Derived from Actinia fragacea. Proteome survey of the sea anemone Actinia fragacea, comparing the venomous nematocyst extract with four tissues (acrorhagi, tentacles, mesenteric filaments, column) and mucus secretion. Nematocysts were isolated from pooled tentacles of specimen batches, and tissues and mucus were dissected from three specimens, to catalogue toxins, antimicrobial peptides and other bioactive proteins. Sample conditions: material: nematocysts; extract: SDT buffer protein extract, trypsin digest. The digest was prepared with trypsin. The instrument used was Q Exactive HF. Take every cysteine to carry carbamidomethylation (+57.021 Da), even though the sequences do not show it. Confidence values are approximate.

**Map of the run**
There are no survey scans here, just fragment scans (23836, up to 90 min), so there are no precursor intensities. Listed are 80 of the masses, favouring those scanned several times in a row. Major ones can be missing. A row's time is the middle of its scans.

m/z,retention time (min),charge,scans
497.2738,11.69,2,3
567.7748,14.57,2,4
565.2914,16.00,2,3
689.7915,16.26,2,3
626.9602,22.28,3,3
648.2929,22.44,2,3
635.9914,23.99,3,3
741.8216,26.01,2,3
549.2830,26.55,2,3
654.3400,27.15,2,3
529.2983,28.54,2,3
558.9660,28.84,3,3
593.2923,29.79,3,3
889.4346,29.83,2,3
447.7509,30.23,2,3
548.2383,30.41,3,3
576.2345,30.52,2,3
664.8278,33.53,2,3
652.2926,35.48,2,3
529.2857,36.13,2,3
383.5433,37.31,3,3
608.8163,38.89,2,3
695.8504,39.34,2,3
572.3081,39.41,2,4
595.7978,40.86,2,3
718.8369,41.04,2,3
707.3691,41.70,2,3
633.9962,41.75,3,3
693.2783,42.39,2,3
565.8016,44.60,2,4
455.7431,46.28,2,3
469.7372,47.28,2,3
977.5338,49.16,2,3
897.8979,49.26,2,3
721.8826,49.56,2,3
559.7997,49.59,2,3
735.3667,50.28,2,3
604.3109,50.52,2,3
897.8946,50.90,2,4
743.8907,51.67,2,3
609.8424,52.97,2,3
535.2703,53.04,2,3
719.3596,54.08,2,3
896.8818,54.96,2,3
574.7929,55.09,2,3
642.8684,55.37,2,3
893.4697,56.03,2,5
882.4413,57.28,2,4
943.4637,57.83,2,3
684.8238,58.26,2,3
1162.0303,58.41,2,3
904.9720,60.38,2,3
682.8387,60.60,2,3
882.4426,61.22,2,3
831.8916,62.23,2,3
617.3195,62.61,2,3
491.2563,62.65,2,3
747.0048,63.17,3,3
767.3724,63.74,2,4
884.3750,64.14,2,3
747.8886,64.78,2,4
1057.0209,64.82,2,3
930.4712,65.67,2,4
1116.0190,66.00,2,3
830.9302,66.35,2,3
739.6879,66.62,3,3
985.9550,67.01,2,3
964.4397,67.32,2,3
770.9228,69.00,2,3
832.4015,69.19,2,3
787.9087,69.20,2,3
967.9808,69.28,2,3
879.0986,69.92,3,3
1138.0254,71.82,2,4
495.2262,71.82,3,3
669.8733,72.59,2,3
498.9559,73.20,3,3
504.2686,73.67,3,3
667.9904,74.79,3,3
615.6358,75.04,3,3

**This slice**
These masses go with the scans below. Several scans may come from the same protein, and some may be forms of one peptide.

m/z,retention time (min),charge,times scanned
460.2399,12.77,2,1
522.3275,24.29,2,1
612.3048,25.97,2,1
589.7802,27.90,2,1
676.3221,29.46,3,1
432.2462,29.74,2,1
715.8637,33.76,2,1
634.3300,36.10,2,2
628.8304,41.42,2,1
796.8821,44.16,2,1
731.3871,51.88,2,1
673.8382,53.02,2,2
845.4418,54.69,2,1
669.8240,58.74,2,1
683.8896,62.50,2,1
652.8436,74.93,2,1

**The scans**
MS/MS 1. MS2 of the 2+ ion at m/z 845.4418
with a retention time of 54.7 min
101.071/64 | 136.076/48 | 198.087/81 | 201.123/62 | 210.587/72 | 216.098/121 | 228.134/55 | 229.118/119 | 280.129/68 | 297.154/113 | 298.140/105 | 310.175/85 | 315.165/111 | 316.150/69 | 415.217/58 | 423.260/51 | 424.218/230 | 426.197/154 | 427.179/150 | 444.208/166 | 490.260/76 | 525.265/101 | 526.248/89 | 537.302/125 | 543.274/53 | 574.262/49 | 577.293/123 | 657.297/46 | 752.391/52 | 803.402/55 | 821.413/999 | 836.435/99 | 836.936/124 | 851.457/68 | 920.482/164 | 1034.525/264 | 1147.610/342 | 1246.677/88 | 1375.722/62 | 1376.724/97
Likeliest peptide: QSVEVINVPFSGGQTK (0.99)
From: Arginase (LOC116306360, A0A6P8IYM1, Actinia tenebrosa)
Peak assignments:
y5: 490.260
y6: 577.293
y8: 821.413
y9: 920.482
y10: 1034.525
y11: 1147.610
y12: 1246.677
y13: 1375.722
b2: 216.098
b3: 315.165
b4: 444.208
b5: 543.274
y8-H2O: 803.402
b2-H2O: 198.087
b3-H2O: 297.154
b3-NH3: 298.140
b4-H2O: 426.197
b4-NH3: 427.179
b5-H2O: 525.265
b5-NH3: 526.248
b7-H2O: 752.391
b8-H2O: 851.457
a1: 101.071
p-H2O²⁺: 836.435
p-NH3²⁺: 836.936
int(VE-CO): 201.123
int(IN): 228.134
int(VE): 229.118
int(SVE): 316.150
int(SVEV): 415.217
int(PFSGGQ): 574.262
y13 isotope: 1376.724

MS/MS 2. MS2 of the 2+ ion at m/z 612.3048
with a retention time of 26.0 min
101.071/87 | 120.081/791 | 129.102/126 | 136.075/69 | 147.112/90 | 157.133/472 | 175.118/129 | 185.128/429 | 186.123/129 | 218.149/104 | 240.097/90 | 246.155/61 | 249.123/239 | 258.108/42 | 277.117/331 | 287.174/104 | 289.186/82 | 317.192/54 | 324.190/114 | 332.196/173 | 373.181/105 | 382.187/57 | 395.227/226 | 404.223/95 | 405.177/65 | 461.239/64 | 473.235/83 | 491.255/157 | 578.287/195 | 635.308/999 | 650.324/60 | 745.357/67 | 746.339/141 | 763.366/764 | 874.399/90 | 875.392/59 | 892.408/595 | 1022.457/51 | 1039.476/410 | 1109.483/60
Likeliest peptide: ALFEQGSSSAAR (0.99)
From: Xin actin-binding repeat-containing protein 2-like isoform X2 (LOC116287130, A0A6P8H2I3, Actinia tenebrosa)
Peak assignments:
y1: 175.118
y2: 246.155
y3: 317.192
y4: 404.223
y5: 491.255
y6: 578.287
y7: 635.308
y8: 763.366
y8²⁺: 382.187
y9: 892.408
y10: 1039.476
b2: 185.128
b3: 332.196
b4: 461.239
y8-H2O: 745.357
y8-NH3: 746.339
y8-H2O²⁺: 373.181
y9-H2O: 874.399
y10-NH3: 1022.457
a2: 157.133
int(EQ-H2O): 240.097
int(FE-CO): 249.123
int(EQ): 258.108
int(FE): 277.117
int(FEQ): 405.177
imm. Q: 101.071
imm. F: 120.081

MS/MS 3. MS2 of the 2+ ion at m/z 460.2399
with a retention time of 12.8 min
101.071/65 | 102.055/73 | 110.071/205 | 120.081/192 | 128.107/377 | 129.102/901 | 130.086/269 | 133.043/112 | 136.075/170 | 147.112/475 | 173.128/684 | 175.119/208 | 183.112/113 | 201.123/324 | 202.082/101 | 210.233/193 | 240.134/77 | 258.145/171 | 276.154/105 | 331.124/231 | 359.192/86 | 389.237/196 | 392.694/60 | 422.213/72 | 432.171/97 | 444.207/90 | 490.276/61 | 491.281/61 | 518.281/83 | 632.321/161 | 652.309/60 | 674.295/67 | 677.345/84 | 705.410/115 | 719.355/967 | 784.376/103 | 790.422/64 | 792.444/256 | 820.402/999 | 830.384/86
Likeliest peptide: VTSNELEK (0.99)
From: Tropomyosin-1-like (LOC116306804, A0A6P8J419, Actinia tenebrosa)
Peak assignments:
y1: 147.112
y2: 276.154
y3: 389.237
y4: 518.281
y5: 632.321
y6: 719.355
y7: 820.402
b2: 201.123
y1-H2O: 129.102
y1-NH3: 130.086
y2-H2O: 258.145
b2-H2O: 183.112
a2: 173.128
int(SN): 202.082
int(SNE): 331.124
int(TSNE): 432.171
int(SNEL): 444.207
imm. E: 102.055

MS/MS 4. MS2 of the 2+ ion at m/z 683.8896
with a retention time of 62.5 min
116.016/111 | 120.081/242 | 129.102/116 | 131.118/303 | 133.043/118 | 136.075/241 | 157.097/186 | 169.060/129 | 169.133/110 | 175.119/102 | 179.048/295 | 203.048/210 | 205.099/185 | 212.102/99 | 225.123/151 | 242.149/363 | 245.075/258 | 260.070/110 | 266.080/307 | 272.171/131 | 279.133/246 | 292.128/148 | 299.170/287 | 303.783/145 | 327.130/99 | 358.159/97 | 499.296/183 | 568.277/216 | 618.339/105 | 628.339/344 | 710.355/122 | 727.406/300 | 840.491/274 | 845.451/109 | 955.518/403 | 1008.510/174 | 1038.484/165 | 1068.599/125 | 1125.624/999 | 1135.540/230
Likeliest peptide: LQGLDLVEINPR (0.99)
From: Arginase (LOC116306360, A0A6P8IYM1, Actinia tenebrosa)
Peak assignments:
y1: 175.119
y2: 272.171
y4: 499.296
y5: 628.339
y6: 727.406
y7: 840.491
y8: 955.518
y9: 1068.599
y10: 1125.624
b2: 242.149
b3: 299.170
y11-H2O²⁺: 618.339
b2-NH3: 225.123
int(NP): 212.102

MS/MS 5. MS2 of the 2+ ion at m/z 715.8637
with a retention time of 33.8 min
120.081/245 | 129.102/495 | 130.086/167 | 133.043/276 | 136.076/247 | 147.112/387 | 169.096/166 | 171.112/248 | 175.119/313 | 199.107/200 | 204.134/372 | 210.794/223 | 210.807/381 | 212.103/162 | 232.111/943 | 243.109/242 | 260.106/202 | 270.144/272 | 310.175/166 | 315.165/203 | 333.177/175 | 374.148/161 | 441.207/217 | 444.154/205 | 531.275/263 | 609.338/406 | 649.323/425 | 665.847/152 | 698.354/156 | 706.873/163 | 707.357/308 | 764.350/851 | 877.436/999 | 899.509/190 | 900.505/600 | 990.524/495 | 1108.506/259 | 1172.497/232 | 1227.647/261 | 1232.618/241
Likeliest peptide: TPNQLLDSSSVNR (0.99)
From: E3 ubiquitin-protein ligase HECTD3-like (LOC116302671, A0A6P8IM25, Actinia tenebrosa)
Peak assignments:
y1: 175.119
y6: 649.323
y7: 764.350
y8: 877.436
y9: 990.524
y11: 1232.618
b2: 199.107
b4: 441.207
a2: 171.112
p-NH3²⁺: 707.357
Looks chimeric with: LSNRPAFLPTEGK, charge 2, m/z 715.39; its peaks: y1 147.112, y2 204.134, b3 315.165, y3 333.177, y5 531.275, b8 899.509

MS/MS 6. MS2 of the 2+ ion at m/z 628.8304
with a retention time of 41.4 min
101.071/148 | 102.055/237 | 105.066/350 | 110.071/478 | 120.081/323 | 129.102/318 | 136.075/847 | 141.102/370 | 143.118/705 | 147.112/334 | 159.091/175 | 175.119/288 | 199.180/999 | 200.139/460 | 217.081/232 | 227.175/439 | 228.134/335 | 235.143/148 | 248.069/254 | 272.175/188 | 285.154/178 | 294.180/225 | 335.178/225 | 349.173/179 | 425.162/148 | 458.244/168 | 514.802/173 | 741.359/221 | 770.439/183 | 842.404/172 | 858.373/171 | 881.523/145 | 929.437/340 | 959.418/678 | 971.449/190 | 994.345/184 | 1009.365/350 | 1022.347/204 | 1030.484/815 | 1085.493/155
Likeliest peptide: LLTSTACYSLK (0.99)
From: Ran GTPase-activating protein 1-like (LOC116293752, A0A6P8HWP3, Actinia tenebrosa)
Peak assignments:
y1: 147.112
y6: 741.359
y7: 842.404
y8: 929.437
y9: 1030.484
b2: 227.175
y1-H2O: 129.102
a2: 199.180
imm. Y: 136.075

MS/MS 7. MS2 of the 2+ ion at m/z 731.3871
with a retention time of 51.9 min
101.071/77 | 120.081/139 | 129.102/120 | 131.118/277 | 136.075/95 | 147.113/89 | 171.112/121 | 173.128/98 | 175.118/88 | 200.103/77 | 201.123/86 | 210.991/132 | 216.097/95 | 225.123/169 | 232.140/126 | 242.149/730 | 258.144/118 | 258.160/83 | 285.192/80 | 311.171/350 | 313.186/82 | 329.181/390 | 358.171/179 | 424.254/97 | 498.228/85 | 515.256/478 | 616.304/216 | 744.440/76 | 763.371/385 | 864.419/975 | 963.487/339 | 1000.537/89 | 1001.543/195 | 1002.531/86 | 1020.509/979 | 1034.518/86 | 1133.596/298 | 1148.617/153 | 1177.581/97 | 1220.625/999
Likeliest peptide: LQSLGVTFTPGEGR (0.99)
From: Ammonium transporter Rh type B-like (LOC116288864, A0A6P8HG80, Actinia tenebrosa)
Peak assignments:
y1: 175.118
y2: 232.140
y5: 515.256
y6: 616.304
y7: 763.371
y8: 864.419
y9: 963.487
y10: 1020.509
y11: 1133.596
y12: 1220.625
b2: 242.149
b3: 329.181
y5-NH3: 498.228
b2-NH3: 225.123
b3-H2O: 311.171
b4-H2O: 424.254
int(LG): 171.112
int(SL-CO): 173.128
int(SL): 201.123
int(QS): 216.097
int(SLG): 258.144
imm. Q: 101.071
imm. F: 120.081

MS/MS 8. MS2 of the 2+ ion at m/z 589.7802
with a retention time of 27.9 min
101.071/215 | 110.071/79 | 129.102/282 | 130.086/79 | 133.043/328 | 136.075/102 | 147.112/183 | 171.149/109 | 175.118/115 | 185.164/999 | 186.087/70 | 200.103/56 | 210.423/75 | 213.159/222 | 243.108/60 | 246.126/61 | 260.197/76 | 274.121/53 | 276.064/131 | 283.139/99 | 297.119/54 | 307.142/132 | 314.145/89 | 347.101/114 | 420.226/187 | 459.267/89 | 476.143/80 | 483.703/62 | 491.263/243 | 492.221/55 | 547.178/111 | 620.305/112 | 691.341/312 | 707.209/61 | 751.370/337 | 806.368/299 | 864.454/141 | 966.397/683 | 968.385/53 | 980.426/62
Likeliest peptide: VICDAEACIK (0.99)
From: Steroid hormone receptor ERR2-like (LOC116297151, A0A6P8I7Y4, Actinia tenebrosa)
Peak assignments:
y1: 147.112
y2: 260.197
y3: 420.226
y4: 491.263
y5: 620.305
y6: 691.341
y7: 806.368
y8: 966.397
y8²⁺: 483.703
b2: 213.159
y1-H2O: 129.102
y1-NH3: 130.086
a2: 185.164
int(IC-CO): 246.126
int(IC): 274.121
int(CD): 276.064
int(CDA): 347.101
int(CDAE): 476.143
imm. C(cam): 133.043

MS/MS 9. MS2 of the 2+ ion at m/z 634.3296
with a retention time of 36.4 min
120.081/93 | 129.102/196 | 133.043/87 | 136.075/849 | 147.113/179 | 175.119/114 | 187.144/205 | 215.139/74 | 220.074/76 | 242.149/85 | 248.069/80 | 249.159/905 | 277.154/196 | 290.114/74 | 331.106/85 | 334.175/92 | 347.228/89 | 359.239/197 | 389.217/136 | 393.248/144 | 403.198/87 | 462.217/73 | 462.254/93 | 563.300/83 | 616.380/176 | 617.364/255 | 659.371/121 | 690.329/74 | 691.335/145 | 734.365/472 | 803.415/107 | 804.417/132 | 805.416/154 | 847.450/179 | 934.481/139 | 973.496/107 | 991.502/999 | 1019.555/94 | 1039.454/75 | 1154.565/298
Likeliest peptide: IYGSLGNTDSIK (0.99)
From: Lipoxygenase homology domain-containing protein 1-like (LOC116288379, A0A6P8HEM2, Actinia tenebrosa)
Peak assignments:
y1: 147.113
y3: 347.228
y4: 462.254
y5: 563.300
y7: 734.365
y8: 847.450
y9: 934.481
y10: 991.502
y11: 1154.565
b2: 277.154
b3: 334.175
y1-H2O: 129.102
y10-H2O: 973.496
b4-H2O: 403.198
a2: 249.159
imm. Y: 136.075

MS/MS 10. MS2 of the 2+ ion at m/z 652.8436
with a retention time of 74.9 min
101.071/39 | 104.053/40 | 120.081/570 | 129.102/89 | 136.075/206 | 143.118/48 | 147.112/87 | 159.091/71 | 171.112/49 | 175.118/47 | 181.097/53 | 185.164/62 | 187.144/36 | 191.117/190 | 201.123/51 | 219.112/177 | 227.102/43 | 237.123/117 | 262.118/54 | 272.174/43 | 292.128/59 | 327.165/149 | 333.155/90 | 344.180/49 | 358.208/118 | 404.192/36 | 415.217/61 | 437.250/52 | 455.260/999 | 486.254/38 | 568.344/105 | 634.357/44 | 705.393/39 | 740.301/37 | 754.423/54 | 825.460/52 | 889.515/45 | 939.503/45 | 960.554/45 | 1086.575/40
Likeliest peptide: FAFNAWIPPNK (0.99)
From: Lipoxygenase homology domain-containing protein 1-like (LOC116288379, A0A6P8HEM2, Actinia tenebrosa)
Peak assignments:
y1: 147.112
y3: 358.208
y4: 455.260
y5: 568.344
y6: 754.423
y7: 825.460
y8: 939.503
y9: 1086.575
b2: 219.112
y1-H2O: 129.102
y4-H2O: 437.250
a2: 191.117
int(FN): 262.118
int(AFN): 333.155
int(AFNA): 404.192
imm. F: 120.081
imm. W: 159.091

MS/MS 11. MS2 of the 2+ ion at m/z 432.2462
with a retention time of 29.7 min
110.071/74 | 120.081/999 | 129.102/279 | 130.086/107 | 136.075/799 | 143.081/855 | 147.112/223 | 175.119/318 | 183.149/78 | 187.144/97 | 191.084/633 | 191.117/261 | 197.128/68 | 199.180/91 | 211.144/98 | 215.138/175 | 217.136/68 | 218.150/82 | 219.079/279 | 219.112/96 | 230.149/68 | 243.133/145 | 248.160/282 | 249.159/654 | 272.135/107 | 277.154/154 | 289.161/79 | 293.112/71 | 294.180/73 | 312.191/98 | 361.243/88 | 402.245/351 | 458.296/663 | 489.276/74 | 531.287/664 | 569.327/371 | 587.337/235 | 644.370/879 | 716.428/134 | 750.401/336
Likeliest peptide: LYEPLTK (0.99)
From: Uncharacterized protein LOC116301201 isoform X1 (LOC116301201, A0A6P8IGX7, Actinia tenebrosa)
Peak assignments:
y1: 147.112
y2: 248.160
y3: 361.243
y4: 458.296
y5: 587.337
y6: 750.401
b2: 277.154
y1-H2O: 129.102
y1-NH3: 130.086
y2-H2O: 230.149
y5-H2O: 569.327
a2: 249.159
int(PLT-H2O): 294.180
int(PLT): 312.191
imm. Y: 136.075

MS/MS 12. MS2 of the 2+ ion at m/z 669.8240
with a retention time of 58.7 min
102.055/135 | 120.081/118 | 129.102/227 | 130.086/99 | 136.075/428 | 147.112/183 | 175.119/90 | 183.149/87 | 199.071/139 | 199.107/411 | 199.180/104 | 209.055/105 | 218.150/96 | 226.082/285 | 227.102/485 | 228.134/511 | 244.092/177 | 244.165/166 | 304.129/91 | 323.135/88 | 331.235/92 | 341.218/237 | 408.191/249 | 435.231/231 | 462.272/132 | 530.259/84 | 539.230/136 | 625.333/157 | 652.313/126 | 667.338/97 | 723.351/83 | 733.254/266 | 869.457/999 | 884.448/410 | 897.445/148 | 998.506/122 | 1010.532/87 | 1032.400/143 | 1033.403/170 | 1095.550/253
Likeliest peptide: ENPEPFYMLAK (0.99)
From: NAD-dependent protein deacetylase sirtuin-2-like (LOC116305658, A0A6P8J0R2, Actinia tenebrosa)
Peak assignments:
y1: 147.112
y2: 218.150
y3: 331.235
y4: 462.272
y5: 625.333
y7: 869.457
y7²⁺: 435.231
y8: 998.506
y9: 1095.550
b2: 244.092
y1-H2O: 129.102
y1-NH3: 130.086
b2-H2O: 226.082
b3-H2O: 323.135
a1: 102.055
int(PE-CO): 199.107
int(PE): 227.102
int(PFY): 408.191
int(PFYM): 539.230
int(PFYML): 652.313
int(PFYMLA): 723.351
imm. F: 120.081
imm. Y: 136.075

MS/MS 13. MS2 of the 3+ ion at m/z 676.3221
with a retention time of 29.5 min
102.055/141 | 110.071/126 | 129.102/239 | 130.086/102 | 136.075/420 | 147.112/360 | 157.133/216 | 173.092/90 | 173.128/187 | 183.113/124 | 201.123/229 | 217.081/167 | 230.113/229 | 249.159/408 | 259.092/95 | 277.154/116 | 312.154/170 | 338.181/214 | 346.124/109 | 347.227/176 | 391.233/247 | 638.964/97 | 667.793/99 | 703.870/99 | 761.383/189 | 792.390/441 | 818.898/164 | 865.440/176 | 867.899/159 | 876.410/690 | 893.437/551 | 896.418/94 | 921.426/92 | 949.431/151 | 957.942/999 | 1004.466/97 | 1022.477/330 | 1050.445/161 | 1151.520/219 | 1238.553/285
Likeliest peptide: unidentified

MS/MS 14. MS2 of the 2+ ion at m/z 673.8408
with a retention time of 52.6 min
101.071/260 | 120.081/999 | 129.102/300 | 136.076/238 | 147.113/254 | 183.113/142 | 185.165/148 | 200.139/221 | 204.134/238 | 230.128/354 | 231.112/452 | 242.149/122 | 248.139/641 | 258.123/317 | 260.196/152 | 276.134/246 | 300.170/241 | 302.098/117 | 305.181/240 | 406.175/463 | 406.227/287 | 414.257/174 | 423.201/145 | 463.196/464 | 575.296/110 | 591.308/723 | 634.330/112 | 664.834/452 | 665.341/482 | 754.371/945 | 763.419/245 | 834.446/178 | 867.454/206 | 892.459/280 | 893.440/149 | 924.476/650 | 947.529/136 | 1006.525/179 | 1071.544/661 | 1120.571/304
Likeliest peptide: QFFGLYGQTTGK (0.99)
From: small monomeric GTPase (LOC116296780, A0A6P8HWE6, Actinia tenebrosa)
Peak assignments:
y1: 147.113
y2: 204.134
y3: 305.181
y4: 406.227
y6: 591.308
y7: 754.371
y8: 867.454
y9: 924.476
y10: 1071.544
b2: 276.134
b3: 423.201
y1-H2O: 129.102
b2-H2O: 258.123
b3-NH3: 406.175
b4-NH3: 463.196
b5-H2O: 575.296
a1: 101.071
a2: 248.139
p-H2O²⁺: 664.834
imm. F: 120.081
imm. Y: 136.076
p-H2O²⁺ isotope: 665.341

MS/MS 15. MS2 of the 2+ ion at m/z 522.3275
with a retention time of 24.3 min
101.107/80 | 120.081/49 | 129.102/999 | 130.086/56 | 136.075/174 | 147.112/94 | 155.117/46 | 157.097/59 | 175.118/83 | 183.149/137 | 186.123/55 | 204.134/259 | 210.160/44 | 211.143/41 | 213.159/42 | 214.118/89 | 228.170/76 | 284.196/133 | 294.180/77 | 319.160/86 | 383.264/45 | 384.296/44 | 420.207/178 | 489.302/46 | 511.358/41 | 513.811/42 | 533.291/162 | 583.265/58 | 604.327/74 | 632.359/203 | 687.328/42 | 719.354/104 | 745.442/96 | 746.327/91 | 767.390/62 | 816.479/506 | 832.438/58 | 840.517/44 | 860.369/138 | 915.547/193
Likeliest peptide: KVALDIISGK (0.60); alternatively KAVLDIISGK (0.15)
Two adjacent residues could be the other way round.
Peak assignments for the first candidate:
y1: 147.112
y2: 204.134
y6: 632.359
y7: 745.442
y8: 816.479
y9: 915.547
b2: 228.170
b8: 840.517
y1-H2O: 129.102
y1-NH3: 130.086
y2-H2O: 186.123
b2-H2O: 210.160
b2-NH3: 211.143
a1: 101.107
p-NH3²⁺: 513.811
int(VAL): 284.196

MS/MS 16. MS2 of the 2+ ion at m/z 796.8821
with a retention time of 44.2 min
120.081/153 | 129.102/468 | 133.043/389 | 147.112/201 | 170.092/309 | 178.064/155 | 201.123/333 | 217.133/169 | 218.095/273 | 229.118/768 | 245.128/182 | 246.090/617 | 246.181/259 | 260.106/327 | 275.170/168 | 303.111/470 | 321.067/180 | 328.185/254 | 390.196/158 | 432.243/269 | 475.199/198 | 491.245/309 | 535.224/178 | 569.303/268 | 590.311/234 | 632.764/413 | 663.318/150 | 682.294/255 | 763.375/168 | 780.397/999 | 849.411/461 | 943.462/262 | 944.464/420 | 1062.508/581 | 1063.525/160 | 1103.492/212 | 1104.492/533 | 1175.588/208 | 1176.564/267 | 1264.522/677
Likeliest peptide: NMGLNNVCVVTDQK at M+1 (0.99)
From: hydroxyacid-oxoacid transhydrogenase (LOC116290005, A0A6P8HB39, Actinia tenebrosa)
Peak assignments:
y1: 147.112
y2: 275.170
y3: 390.196
y4: 491.245
y5: 590.311
y7: 849.411
y10: 1176.564
b2: 246.090
b3: 303.111
y1-H2O: 129.102
a2: 218.095
imm. C(cam): 133.043

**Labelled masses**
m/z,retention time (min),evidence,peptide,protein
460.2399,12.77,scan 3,VTSNELEK,Tropomyosin-1-like (A0A6P8J419)
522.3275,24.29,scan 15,KVALDIISGK (uncertain),-
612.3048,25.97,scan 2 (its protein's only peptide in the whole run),ALFEQGSSSAAR,Xin actin-binding repeat-containing protein 2-like isoform X2 (A0A6P8H2I3) (rests on one peptide)
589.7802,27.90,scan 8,VICDAEACIK,Steroid hormone receptor ERR2-like (A0A6P8I7Y4)
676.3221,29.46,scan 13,no label,-
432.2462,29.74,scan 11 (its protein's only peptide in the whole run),LYEPLTK,Uncharacterized protein LOC116301201 isoform X1 (A0A6P8IGX7) (rests on one peptide)
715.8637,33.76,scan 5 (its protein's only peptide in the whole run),TPNQLLDSSSVNR,E3 ubiquitin-protein ligase HECTD3-like (A0A6P8IM25) (rests on one peptide)
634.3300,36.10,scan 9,IYGSLGNTDSIK,Lipoxygenase homology domain-containing protein 1-like (A0A6P8HEM2)
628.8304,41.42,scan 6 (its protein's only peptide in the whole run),LLTSTACYSLK,Ran GTPase-activating protein 1-like (A0A6P8HWP3) (rests on one peptide)
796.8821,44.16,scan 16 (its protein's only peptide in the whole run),NMGLNNVCVVTDQK at M+1,hydroxyacid-oxoacid transhydrogenase (A0A6P8HB39) (rests on one peptide)
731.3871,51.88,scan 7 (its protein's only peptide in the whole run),LQSLGVTFTPGEGR,Ammonium transporter Rh type B-like (A0A6P8HG80) (rests on one peptide)
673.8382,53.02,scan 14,QFFGLYGQTTGK,small monomeric GTPase (A0A6P8HWE6)
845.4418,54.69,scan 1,QSVEVINVPFSGGQTK,Arginase (A0A6P8IYM1)
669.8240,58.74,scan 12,ENPEPFYMLAK,NAD-dependent protein deacetylase sirtuin-2-like (A0A6P8J0R2)
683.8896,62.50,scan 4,LQGLDLVEINPR,Arginase (A0A6P8IYM1)
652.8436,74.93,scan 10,FAFNAWIPPNK,Lipoxygenase homology domain-containing protein 1-like (A0A6P8HEM2)

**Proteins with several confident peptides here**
- Scans 1 and 4: 2 peptides of Arginase (LOC116306360, A0A6P8IYM1, Actinia tenebrosa). These scans cover residues 22-37 and 291-302 of its 348 residues.
- Scans 9 and 10: 2 peptides of Lipoxygenase homology domain-containing protein 1-like (LOC116288379, A0A6P8HEM2, Actinia tenebrosa). These scans cover residues 53-64 and 124-134 of its 142 residues.